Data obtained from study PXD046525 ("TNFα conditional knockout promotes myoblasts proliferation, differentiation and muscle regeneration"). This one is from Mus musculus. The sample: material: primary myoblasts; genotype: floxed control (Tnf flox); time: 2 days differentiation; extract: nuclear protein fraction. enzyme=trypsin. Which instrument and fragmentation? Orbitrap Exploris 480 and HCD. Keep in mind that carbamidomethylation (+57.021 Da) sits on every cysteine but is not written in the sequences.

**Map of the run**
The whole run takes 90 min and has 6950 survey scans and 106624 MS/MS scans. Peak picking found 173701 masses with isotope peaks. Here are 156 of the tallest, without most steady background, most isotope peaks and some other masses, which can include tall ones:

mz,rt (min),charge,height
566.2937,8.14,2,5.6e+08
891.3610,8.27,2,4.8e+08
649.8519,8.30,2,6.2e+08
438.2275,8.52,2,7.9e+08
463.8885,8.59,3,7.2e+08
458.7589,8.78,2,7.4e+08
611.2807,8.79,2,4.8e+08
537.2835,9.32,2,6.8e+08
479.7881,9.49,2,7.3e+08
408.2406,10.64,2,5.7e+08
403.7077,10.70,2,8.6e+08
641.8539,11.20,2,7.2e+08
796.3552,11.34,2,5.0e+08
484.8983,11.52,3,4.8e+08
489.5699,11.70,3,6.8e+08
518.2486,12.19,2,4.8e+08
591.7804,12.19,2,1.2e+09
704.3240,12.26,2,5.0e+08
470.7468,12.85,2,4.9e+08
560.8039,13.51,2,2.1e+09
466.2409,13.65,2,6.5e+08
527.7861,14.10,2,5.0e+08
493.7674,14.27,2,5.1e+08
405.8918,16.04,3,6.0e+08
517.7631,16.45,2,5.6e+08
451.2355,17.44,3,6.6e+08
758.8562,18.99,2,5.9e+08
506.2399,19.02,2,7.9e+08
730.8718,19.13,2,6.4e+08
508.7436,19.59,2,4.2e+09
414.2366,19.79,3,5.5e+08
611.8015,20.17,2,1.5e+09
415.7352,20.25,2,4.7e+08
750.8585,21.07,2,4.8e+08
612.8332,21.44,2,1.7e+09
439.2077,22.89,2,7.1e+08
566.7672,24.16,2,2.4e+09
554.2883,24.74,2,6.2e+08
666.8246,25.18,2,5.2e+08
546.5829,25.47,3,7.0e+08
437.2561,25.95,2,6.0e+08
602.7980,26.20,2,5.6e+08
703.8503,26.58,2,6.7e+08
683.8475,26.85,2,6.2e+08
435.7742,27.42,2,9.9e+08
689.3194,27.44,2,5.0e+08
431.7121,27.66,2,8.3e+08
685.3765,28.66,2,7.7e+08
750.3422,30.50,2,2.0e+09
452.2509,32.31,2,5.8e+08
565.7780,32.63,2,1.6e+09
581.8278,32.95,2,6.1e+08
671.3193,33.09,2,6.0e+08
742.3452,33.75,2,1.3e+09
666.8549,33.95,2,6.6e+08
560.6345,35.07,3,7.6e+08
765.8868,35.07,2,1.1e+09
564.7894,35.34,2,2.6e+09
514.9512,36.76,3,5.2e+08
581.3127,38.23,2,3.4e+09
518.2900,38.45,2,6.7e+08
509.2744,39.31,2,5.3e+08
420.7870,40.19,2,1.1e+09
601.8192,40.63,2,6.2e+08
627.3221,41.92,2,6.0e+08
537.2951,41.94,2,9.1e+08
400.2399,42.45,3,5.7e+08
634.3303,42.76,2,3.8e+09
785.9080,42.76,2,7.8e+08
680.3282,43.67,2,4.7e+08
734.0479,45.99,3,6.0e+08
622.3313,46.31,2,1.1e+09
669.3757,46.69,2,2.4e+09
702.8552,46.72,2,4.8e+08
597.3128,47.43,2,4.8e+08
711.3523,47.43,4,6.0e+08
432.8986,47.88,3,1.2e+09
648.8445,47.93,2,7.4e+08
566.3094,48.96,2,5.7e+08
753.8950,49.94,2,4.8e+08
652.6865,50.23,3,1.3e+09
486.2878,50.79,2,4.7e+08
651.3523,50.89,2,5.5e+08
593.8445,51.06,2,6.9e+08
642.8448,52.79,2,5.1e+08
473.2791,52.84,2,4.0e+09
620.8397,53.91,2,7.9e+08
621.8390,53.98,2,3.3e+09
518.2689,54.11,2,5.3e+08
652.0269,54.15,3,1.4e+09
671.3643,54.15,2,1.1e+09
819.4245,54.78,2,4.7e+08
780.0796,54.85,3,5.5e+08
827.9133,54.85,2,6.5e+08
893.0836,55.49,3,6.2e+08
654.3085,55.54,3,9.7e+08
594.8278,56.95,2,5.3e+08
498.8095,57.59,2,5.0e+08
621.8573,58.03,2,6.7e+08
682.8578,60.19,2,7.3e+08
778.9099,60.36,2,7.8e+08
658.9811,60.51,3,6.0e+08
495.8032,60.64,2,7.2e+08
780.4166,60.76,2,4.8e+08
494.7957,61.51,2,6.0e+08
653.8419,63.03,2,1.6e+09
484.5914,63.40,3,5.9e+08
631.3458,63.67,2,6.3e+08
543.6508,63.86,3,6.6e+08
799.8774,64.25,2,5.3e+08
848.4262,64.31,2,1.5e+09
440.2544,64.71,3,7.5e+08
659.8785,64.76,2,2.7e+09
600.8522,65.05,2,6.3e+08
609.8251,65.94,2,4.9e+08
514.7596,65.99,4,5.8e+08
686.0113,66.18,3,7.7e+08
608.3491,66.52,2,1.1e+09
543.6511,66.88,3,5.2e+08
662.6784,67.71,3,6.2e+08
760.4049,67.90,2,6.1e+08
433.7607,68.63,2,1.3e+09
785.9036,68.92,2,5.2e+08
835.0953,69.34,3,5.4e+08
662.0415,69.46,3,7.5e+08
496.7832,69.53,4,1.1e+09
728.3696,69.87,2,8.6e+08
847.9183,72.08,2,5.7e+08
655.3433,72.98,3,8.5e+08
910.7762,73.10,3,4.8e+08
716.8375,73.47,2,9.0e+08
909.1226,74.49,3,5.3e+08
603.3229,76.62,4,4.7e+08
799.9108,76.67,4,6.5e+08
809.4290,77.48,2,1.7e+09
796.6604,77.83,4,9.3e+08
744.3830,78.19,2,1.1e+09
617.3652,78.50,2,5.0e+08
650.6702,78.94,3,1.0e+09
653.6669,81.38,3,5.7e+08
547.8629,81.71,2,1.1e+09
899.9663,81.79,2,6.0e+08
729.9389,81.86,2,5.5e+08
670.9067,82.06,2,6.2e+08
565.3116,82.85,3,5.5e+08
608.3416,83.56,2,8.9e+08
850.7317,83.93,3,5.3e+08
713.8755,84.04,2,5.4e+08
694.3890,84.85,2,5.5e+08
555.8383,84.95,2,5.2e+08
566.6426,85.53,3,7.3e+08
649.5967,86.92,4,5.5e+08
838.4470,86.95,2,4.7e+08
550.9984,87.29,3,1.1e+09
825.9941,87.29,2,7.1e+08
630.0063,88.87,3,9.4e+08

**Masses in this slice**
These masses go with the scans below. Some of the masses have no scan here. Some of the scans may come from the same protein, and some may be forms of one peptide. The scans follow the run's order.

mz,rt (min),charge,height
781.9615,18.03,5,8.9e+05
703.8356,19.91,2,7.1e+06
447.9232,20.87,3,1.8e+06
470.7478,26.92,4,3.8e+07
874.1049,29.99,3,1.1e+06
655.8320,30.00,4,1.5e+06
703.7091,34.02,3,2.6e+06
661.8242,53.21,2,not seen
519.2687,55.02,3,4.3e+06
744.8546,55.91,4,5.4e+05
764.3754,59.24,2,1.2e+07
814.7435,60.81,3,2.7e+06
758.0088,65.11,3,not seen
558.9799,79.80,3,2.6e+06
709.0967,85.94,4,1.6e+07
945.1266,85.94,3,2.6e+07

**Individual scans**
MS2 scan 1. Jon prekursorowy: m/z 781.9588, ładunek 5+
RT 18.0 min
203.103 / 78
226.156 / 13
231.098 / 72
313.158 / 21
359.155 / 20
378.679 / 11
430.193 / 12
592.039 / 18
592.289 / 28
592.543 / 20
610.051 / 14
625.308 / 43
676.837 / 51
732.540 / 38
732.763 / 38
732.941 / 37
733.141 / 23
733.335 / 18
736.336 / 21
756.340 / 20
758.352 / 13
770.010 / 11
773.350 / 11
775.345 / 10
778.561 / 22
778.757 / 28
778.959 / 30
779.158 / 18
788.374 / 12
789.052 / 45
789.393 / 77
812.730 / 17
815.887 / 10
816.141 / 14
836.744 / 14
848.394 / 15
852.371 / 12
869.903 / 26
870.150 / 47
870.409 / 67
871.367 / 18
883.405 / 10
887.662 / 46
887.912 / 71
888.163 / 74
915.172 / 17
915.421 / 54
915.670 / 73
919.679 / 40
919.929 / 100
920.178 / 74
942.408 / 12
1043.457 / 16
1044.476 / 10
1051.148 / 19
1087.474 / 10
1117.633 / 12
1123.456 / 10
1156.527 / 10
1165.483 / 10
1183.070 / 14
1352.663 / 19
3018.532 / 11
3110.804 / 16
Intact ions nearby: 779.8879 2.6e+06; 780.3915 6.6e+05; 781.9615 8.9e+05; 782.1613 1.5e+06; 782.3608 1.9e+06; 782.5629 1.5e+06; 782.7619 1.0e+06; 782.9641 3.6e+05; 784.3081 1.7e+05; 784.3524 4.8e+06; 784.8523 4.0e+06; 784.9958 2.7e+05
Sequence: TEQASEEHEQETAAPEHEGTHPKPVLTADMPHSER (confidence 0.90)
Fragment annotation: a2 (203.103), y21^3+ iso1 (789.393), b2 (231.098), y12^2+ (676.837), y21^3+ (789.052), y5 (625.308), precursor-NH3^5+ iso2 (778.959), precursor-NH3^5+ iso1 (778.757), precursor-NH3^5+ (778.561), y5^2+ (313.158), b3 (359.155), y6 (756.340), y12 (1352.663), y7 (871.367), precursor-NH3^5+ iso3 (779.158), y22^3+ (812.730), y9 (1043.457), y21^2+ (1183.070), y8 (942.408), b4 (430.193), y6^2+ (378.679), y28^3+ (1044.476), y10 (1156.527)

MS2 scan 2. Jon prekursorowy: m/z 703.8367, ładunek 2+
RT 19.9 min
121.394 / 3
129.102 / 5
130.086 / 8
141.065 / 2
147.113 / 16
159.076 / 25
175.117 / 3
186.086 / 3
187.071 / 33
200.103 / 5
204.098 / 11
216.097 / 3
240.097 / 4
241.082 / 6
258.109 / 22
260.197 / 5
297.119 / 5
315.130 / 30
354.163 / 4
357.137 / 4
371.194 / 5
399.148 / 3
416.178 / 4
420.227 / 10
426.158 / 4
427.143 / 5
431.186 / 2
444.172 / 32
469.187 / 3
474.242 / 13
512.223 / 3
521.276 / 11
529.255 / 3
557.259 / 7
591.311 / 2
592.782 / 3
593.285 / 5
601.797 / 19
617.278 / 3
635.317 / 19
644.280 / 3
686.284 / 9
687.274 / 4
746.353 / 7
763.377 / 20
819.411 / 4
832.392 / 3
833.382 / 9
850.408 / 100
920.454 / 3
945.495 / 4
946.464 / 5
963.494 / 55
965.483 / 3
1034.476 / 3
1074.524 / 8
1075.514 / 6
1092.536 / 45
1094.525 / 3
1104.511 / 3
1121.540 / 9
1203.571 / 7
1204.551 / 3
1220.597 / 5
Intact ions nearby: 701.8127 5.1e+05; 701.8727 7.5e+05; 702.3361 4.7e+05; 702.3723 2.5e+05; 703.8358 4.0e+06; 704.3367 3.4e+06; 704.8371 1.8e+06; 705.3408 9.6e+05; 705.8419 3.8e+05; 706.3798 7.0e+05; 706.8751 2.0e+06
Sequence: DAQELSQNTCIK (confidence 0.99)
Fragment annotation: y7 (850.408), y8 (963.494), y9 (1092.536), b2 (187.071), b4 (444.172), b3 (315.130), a2 (159.076), int. QE (258.109), y6 (763.377), y10-H2O^2+ (601.797), y5 (635.317), y1 (147.113), y4 (521.276), y3 (420.227), y7-NH3 (833.382), y1-NH3 (130.086), y9-H2O (1074.524), y6-NH3 (746.353), b5 (557.259), y10-NH3 (1203.571), y9-NH3 (1075.514), b3-H2O (297.119), y1-H2O (129.102), y2 (260.197), int. QEL (371.194), y10 (1220.597), int. AQ (200.103), b4-NH3 (427.143), y8-NH3 (946.464), a4 (416.178), int. QE-H2O (240.097), b4-H2O (426.158), y7-H2O (832.392), int. SQ (216.097), int. SQNT (431.186)

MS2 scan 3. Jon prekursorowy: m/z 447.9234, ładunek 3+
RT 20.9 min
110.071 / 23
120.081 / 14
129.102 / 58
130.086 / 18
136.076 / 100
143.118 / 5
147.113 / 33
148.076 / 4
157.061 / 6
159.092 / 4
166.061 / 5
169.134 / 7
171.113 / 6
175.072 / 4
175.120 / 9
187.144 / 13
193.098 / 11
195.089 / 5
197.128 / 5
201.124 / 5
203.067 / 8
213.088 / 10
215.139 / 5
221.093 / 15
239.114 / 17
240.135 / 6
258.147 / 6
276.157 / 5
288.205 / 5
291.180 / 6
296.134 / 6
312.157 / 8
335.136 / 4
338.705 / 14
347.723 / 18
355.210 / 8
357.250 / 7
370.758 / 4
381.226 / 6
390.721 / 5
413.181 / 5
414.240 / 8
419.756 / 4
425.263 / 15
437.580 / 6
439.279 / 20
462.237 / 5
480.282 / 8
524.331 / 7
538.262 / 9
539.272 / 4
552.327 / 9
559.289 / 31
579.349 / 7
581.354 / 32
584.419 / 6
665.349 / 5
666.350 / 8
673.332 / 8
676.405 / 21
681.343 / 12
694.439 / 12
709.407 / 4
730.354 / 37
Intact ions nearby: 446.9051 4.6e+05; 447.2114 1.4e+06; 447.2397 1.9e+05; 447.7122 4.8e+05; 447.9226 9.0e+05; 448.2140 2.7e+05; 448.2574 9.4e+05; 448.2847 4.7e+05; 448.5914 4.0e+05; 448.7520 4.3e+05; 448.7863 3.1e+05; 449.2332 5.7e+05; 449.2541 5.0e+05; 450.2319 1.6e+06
Sequence: THGLEKPVSFVK (confidence 0.99)
Fragment annotation: y1-H2O (129.102), y1 (147.113), imm. H (110.071), y6 (676.405), y1-NH3 (130.086), b2 (239.114), y6^2+ (338.705), imm. F (120.081), b5 (538.262), y10^2+ (552.327), y11^3+ (414.240), y4 (480.282), y5 (579.349), b3 (296.134), y3^2+ (197.128)
Likely co-fragmented peptide: YGNPWEK [z=2] - b2 (221.093), y2 (276.157), b3 (335.136), y3 (462.237), y4 (559.289), y5 (673.332), y6 (730.354)

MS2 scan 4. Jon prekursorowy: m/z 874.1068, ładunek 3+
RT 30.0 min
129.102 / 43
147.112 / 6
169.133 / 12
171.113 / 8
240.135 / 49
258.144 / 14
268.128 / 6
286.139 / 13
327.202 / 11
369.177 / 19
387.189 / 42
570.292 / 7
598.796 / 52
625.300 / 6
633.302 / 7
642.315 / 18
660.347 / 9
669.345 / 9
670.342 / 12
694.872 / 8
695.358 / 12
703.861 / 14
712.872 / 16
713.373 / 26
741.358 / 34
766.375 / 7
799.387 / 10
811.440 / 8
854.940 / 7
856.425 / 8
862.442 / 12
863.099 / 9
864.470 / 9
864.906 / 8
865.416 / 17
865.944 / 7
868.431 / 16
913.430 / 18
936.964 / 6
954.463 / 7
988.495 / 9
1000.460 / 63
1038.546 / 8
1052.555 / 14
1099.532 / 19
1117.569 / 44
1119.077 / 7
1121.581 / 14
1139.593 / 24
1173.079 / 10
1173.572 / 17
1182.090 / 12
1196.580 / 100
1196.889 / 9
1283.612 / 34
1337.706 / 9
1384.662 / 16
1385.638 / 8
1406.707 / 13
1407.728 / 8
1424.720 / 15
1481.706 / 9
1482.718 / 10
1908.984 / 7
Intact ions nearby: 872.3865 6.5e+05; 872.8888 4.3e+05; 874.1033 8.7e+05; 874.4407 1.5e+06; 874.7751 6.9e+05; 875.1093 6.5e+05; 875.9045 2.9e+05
Sequence: EKEPTKPLESPTSPVSNETTSSFK (confidence 0.99)
Fragment annotation: y11 (1196.580), y9 (1000.460), y11^2+ (598.796), b2-H2O (240.135), y21^2+ (1117.569), y1-H2O (129.102), b3 (387.189), y14^2+ (741.358), y12 (1283.612), b6 (713.373), b10 (1139.593), b3-H2O (369.177), y10 (1099.532), y8 (913.430), y12^2+ (642.315), y22-NH3^2+ (1173.572), y13 (1384.662), precursor-NH3^3+ (868.431), b13^2+ (712.872), b13 (1424.720), b2 (258.144), b13-H2O^2+ (703.861), b10-H2O (1121.581), b9 (1052.555), int. SPT (286.139), b13-H2O (1406.707), y22^2+ (1182.090), y6 (670.342), int. PTK (327.202), y22-H2O^2+ (1173.079), y7 (799.387), y14 iso1 (1482.718), b12-H2O^2+ (660.347), y14 (1481.706), b12^2+ (669.345), b12 (1337.706), y18^2+ (954.463), b10^2+ (570.292), y12-H2O^2+ (633.302), int. SPT-H2O (268.128), y1 (147.112)

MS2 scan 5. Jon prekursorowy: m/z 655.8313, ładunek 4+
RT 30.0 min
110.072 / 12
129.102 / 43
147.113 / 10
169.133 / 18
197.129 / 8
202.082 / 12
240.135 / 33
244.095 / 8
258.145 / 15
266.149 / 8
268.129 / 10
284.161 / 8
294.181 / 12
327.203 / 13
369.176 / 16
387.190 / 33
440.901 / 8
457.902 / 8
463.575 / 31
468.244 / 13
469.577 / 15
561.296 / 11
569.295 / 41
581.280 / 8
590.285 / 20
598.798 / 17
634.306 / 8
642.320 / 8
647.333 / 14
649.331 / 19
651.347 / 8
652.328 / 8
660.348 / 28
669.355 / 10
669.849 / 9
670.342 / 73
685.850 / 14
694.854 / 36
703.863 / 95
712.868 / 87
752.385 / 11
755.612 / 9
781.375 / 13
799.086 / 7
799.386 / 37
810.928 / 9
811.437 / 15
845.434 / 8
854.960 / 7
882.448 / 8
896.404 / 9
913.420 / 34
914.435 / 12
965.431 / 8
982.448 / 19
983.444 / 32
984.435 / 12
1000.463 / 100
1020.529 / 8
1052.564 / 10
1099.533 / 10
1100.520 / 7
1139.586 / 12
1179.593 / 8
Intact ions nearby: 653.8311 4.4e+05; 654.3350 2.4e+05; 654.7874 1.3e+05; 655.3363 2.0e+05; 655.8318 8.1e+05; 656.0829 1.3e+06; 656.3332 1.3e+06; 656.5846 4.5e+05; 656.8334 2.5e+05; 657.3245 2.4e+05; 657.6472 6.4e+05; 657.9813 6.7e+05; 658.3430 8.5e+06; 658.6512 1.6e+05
The same neutral mass as scan 4, in a different charge state and at about the same time. The peaks in common include scan 4's y1, y6, y7, y8, y9, y10, y11^2+ and y12^2+.
Sequence: EKEPTKPLESPTSPVSNETTSSFK (confidence 0.99)
Fragment annotation: y9 (1000.463), b13-H2O^2+ (703.863), b13^2+ (712.868), y6 (670.342), y1-H2O (129.102), y5 (569.295), y7 (799.386), y8 (913.420), b3 (387.190), b2-H2O (240.135), y9-NH3 (983.444), b12-H2O^2+ (660.348), y11-NH3^2+ (590.285), y9-H2O (982.448), int. PV-CO (169.133), y11^2+ (598.798), b3-H2O (369.176), b15^2+ iso1 (811.437), b2 (258.145), y4 (468.244), int. PTK (327.203), y7-H2O (781.375), y2 (294.181), b10 (1139.586), int. SN (202.082), b14-H2O^2+ (752.385), b10-H2O^2+ (561.296), b12^2+ (669.355), y1 (147.113), b9 (1052.564), y10 (1099.533), b15^2+ (810.928), y8-NH3 (896.404), int. NE (244.095), y12^2+ (642.320), int. PV (197.129), b16-H2O^2+ (845.434), y6-H2O (652.328), int. SPV (284.161), int. SPV-H2O (266.149)

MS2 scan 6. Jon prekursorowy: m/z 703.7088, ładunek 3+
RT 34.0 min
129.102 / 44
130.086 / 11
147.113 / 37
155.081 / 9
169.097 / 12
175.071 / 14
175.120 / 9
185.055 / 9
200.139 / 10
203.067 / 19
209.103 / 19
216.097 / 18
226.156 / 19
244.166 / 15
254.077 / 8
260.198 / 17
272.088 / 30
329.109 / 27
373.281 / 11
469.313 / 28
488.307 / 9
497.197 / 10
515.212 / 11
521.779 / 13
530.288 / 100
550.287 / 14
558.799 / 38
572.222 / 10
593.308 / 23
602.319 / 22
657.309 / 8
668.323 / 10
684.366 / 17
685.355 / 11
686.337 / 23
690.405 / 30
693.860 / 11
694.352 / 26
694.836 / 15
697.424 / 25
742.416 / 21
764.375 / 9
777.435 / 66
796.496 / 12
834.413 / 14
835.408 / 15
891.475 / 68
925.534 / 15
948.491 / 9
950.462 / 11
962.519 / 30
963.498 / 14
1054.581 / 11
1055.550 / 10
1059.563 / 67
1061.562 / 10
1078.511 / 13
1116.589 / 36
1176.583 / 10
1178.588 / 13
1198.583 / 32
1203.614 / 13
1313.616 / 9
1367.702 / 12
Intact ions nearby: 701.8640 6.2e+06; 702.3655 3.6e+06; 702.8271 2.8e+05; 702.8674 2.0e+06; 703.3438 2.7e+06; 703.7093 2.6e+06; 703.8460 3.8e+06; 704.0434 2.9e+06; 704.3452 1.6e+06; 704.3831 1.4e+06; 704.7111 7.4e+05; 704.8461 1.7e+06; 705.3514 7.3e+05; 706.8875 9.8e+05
Sequence: LKN[+0.9840]GLSQPSEEEVDIPKPK (confidence 0.90)
Fragment annotation: y1-H2O (129.102), y1 (147.113), y4 (469.313), y6 (697.424), b7 (742.416), y2-H2O (226.156), y12^2+ (684.366), y8 (925.534), y2 (244.166), y7 (796.496), y12 (1367.702), y9 (1054.581), y1-NH3 (130.086), b10 (1055.550), b12 (1313.616), b14^2+ (764.375), b12^2+ (657.309)

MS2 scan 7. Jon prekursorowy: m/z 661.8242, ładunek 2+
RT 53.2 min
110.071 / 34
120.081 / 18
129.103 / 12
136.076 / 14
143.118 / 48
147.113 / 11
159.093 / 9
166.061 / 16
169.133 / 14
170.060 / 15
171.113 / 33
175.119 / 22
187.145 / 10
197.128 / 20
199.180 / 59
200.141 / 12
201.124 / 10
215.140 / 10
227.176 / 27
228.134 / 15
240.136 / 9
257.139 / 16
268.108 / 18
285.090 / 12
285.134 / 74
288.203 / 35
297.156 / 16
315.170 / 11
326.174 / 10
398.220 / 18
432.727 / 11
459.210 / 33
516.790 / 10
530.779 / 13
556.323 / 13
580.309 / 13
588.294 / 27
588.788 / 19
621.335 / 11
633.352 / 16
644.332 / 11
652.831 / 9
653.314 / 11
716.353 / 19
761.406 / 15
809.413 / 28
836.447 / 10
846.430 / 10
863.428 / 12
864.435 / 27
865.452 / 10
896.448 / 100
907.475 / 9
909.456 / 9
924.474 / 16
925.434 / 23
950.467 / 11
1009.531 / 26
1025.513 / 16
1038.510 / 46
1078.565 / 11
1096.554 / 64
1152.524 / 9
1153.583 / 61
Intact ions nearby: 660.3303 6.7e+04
Sequence: FHLDLTHPVED (confidence 0.99)
Fragment annotation: b2 (285.134), y9 (1038.510), imm. H (110.071), y4 (459.210), y10^2+ (588.294), b7 (864.435), y8 (925.434), imm. F (120.081), b3 (398.220), a2 (257.139), b9^2+ (530.779), b7^2+ (432.727), precursor-NH3^2+ (653.314), a7 (836.447), int. PVE (326.174), b7-H2O (846.430)

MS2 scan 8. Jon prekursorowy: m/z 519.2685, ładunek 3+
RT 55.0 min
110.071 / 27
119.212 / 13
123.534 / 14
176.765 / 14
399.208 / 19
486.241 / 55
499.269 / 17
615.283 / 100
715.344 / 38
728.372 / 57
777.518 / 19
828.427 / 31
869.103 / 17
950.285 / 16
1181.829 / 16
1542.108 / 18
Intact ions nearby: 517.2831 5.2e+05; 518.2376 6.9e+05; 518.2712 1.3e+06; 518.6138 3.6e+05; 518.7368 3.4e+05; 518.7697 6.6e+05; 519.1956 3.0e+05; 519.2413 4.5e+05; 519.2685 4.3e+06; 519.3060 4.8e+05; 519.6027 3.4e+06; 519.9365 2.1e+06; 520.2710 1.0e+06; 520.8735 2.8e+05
Sequence: HTLFSELLESSHR (confidence 0.99)
Fragment annotation: y5 (615.283), y6 (728.372), y4 (486.241), b6 (715.344), b7 (828.427), imm. H (110.071), y3 (399.208), b4 (499.269)

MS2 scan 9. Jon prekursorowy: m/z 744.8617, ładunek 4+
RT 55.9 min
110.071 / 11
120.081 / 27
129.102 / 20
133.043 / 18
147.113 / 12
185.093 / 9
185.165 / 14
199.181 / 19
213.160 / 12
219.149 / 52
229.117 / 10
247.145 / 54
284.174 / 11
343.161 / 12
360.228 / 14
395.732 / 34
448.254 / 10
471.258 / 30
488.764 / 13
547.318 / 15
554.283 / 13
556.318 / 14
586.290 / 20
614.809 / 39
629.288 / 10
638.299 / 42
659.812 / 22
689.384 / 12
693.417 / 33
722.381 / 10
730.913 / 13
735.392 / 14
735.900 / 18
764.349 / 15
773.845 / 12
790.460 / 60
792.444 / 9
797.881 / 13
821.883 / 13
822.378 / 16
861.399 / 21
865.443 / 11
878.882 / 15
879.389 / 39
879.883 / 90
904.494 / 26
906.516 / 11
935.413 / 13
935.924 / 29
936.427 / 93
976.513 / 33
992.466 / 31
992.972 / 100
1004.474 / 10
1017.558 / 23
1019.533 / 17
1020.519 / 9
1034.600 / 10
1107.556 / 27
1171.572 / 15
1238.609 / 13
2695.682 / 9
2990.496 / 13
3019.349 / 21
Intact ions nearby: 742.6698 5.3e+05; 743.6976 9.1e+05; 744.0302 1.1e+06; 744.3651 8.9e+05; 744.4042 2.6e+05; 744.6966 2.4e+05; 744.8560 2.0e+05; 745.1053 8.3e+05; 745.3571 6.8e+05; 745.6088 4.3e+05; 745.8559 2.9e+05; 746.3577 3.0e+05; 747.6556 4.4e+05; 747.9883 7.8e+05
Sequence: LENIHLAGQMMQCSACLDNPPAGALHK (confidence 0.90)
Fragment annotation: y8 (790.460), y12-NH3^2+ (638.299), y8^2+ (395.732), y7 (693.417), b9 (976.513), b10 (1107.556), y9 (904.494), y16-NH3^2+ (861.399), y1-H2O (129.102), imm. C(cam) (133.043), y10 (1019.533), b11 (1238.609), b9^2+ (488.764), b10^2+ (554.283), y17^2+ (935.413), int. LDN (343.161), y1 (147.113), y2 (284.174), imm. H (110.071)

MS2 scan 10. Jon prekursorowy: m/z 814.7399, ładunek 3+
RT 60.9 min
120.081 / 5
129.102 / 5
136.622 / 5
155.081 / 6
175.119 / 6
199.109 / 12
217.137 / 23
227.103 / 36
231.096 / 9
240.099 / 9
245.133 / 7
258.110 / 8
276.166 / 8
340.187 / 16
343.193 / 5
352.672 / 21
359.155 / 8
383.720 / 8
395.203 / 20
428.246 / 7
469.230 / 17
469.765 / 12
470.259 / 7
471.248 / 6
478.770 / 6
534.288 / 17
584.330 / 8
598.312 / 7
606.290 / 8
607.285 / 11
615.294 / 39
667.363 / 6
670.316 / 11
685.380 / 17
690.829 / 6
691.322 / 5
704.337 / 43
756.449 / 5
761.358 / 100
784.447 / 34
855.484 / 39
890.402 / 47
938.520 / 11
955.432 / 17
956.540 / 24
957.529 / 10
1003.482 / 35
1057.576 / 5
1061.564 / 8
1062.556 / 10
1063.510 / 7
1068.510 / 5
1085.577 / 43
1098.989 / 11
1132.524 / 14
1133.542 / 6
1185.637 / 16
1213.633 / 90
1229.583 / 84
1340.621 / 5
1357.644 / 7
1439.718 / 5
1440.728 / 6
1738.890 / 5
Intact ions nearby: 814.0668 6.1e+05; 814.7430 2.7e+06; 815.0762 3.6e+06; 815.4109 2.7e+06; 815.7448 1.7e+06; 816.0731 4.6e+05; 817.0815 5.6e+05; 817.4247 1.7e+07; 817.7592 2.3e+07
Sequence: RWQLTVATEQPELEGPPDGYR (confidence 0.99)
Fragment annotation: y7 (761.358), b10 (1213.633), y11 (1229.583), y8 (890.402), b9 (1085.577), y6 (704.337), b7 (855.484), y11^2+ (615.294), int. PE (227.103), y9 (1003.482), b6 (784.447), b8 (956.540), y6^2+ (352.672), y3 (395.203), b5 (685.380), b9-H2O^2+ (534.288), int. PELE (469.230), a10 (1185.637), int. PEL (340.187), y10 (1132.524), int. PE-CO (199.109), b8-H2O^2+ (469.765), y5 (607.285), b8-H2O (938.520), y12-H2O^2+ (670.316), int. TE (231.096), int. EQ-H2O (240.099), b4 (584.330), b6-H2O^2+ (383.720), int. TEQ (359.155), y11-H2O^2+ (606.290), int. EQ (258.110), b8-NH3^2+ (470.259), b10-H2O^2+ (598.312), y12 (1357.644), b7^2+ (428.246), int. GP (155.081), b3 (471.248), b5-H2O (667.363), b12 iso1 (1440.728), y1 (175.119), b8^2+ (478.770), a6 (756.449), y12-NH3 (1340.621), b15 (1738.890), b12 (1439.718), a9 (1057.576)

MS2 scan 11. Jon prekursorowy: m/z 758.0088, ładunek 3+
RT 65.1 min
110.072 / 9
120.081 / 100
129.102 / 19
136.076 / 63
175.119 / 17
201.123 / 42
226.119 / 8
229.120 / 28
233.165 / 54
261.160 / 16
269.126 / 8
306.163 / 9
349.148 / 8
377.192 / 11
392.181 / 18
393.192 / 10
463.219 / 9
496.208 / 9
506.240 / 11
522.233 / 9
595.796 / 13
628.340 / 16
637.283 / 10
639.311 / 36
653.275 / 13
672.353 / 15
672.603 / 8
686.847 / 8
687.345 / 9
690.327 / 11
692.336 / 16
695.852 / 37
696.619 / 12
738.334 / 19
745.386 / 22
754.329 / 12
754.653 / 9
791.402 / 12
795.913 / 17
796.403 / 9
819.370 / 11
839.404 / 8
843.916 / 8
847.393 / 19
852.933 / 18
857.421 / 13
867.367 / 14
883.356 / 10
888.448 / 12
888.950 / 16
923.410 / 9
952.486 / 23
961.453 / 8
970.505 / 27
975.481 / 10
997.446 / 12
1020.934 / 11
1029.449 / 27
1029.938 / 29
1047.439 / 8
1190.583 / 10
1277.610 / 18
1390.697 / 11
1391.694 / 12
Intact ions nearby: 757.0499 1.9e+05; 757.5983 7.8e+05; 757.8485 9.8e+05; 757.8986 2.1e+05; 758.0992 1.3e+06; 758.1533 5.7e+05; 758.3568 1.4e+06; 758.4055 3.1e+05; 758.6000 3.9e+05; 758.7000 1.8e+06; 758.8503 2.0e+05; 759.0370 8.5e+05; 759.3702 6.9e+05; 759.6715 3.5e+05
Sequence: no confident match

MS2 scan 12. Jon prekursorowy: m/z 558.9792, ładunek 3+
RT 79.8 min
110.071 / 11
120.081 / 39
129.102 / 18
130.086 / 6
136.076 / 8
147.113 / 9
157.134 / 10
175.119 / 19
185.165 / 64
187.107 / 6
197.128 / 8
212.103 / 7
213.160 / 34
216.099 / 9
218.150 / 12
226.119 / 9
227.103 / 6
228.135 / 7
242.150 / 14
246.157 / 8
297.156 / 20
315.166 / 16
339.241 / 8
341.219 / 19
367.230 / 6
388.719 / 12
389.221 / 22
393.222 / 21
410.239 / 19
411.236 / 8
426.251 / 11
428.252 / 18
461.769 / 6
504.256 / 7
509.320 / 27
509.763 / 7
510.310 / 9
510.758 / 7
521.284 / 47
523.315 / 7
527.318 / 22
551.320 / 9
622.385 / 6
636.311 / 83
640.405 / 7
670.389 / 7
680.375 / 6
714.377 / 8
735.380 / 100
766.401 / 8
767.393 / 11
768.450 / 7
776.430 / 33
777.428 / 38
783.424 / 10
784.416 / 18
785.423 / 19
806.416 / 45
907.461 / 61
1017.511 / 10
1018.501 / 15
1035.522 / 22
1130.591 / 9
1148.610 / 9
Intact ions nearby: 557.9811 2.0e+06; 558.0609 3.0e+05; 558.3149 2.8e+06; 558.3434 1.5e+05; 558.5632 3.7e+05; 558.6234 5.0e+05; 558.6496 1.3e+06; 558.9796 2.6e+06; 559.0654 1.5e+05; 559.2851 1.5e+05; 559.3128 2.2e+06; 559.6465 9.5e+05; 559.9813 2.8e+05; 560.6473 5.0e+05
Sequence: IVQSVIQTAVDQFAR (confidence 0.99)
Fragment annotation: y6 (735.380), y5 (636.311), a2 (185.165), y8 (907.461), y4 (521.284), y7 (806.416), imm. F (120.081), b2 (213.160), b5 (527.318), y9 (1035.522), y3 (393.222), int. VQS-H2O (297.156), y1 (175.119), b3 (341.219), b4-H2O (410.239), b4 (428.252), int. VQS (315.166), y9-NH3 (1018.501), int. IQ (242.150), y9-H2O (1017.511), int. QS (216.099), y10 (1148.610), y10-H2O (1130.591), y2 (246.157), b6 (640.405), int. VQ (228.135), y4-NH3 (504.256), int. SV (187.107)

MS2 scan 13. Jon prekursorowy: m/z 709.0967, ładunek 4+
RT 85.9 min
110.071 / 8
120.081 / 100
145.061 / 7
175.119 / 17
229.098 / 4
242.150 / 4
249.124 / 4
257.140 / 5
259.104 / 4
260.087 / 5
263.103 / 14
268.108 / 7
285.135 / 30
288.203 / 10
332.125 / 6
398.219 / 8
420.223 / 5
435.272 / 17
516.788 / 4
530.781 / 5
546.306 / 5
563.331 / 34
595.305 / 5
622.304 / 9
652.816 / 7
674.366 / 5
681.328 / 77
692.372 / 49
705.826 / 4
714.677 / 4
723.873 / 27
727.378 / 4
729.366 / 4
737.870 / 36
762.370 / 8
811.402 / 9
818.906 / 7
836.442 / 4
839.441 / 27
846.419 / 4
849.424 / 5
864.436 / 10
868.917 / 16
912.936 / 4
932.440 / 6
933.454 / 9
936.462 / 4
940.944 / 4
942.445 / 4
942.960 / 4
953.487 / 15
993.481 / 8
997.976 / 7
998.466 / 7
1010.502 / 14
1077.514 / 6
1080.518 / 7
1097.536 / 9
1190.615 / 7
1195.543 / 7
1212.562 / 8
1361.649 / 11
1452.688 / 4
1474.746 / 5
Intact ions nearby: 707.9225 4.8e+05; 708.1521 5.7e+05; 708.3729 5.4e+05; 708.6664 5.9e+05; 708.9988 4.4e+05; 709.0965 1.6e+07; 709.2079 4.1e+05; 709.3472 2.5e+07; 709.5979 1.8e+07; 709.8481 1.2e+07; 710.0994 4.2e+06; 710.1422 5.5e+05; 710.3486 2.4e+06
Against scan 7, this peptide measures about 1510.72 Da heavier. Recurring here: scan 7's b2, b3, b7 and b9^2+.
Sequence: FHLDLTHPVEDGIFDSGNFEQFLR (confidence 0.99)
Fragment annotation: imm. F (120.081), b12^2+ (681.328), y5 (692.372), b13^2+ (737.870), y4 (563.331), b2 (285.135), y6 (839.441), y3 (435.272), y1 (175.119), b15^2+ (868.917), y7 (953.487), int. FD (263.103), y8 (1010.502), b12 (1361.649), b7 (864.436), y2 (288.203), y9 (1097.536), b14^2+ (811.402), imm. H (110.071), y8-NH3 (993.481), b3 (398.219), y10 (1212.562), int. SG (145.061), y10-NH3 (1195.543), y9-NH3 (1080.518), b11^2+ (652.816), int. DSG (260.087), y6^2+ (420.223), b10^2+ (595.305), a2 (257.140), y5-H2O (674.366), y4-NH3 (546.306), b9^2+ (530.781), b7-H2O (846.419), b17^2+ (940.944), y7-NH3 (936.462), b6 (727.378), a7 (836.442), int. SGN (259.104)

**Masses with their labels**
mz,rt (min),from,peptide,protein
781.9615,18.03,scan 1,TEQASEEHEQETAAPEHEGTHPKPVLTADMPHSER,Akap12
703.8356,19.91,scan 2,DAQELSQNTCIK,Ddx21
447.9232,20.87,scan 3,THGLEKPVSFVK,Nbas
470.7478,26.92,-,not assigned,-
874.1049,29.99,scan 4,EKEPTKPLESPTSPVSNETTSSFK,Akap12
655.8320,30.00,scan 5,EKEPTKPLESPTSPVSNETTSSFK,Akap12
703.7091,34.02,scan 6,LKN[+0.9840]GLSQPSEEEVDIPKPK,Ddx21
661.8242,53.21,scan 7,FHLDLTHPVED,Rpl22l1
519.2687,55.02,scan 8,HTLFSELLESSHR,Nbas
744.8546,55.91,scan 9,LENIHLAGQMMQCSACLDNPPAGALHK,Nbas
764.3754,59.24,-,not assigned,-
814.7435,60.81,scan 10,RWQLTVATEQPELEGPPDGYR,Ddx21
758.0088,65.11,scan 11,not assigned,-
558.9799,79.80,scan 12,IVQSVIQTAVDQFAR,Akap12
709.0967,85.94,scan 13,FHLDLTHPVEDGIFDSGNFEQFLR,Rpl22l1
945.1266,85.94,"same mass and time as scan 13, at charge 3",FHLDLTHPVEDGIFDSGNFEQFLR,Rpl22l1

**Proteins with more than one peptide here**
- Scans 1, 4, 5 and 12: 3 peptides of A-kinase anchor protein 12 (Akap12, Q9WTQ5). These scans cover residues 261-284, 1311-1345 and 1509-1523 of its 1684 residues.
- Scans 2, 6 and 10: 3 peptides of Nucleolar RNA helicase 2 (Ddx21, Q9JIK5). These scans cover residues 184-202, 522-533 and 774-794 of its 851 residues.
- Scans 3, 8 and 9: 3 peptides of Neuroblastoma amplified sequence (Nbas, E9Q411). These scans cover residues 1051-1062, 1131-1157 and 2142-2154 of its 2356 residues.
- Scans 7 and 13: 2 peptides of Ribosomal protein eL22-like 1 (Rpl22l1, Q9D7S7). These scans cover residues 16-39 of its 122 residues.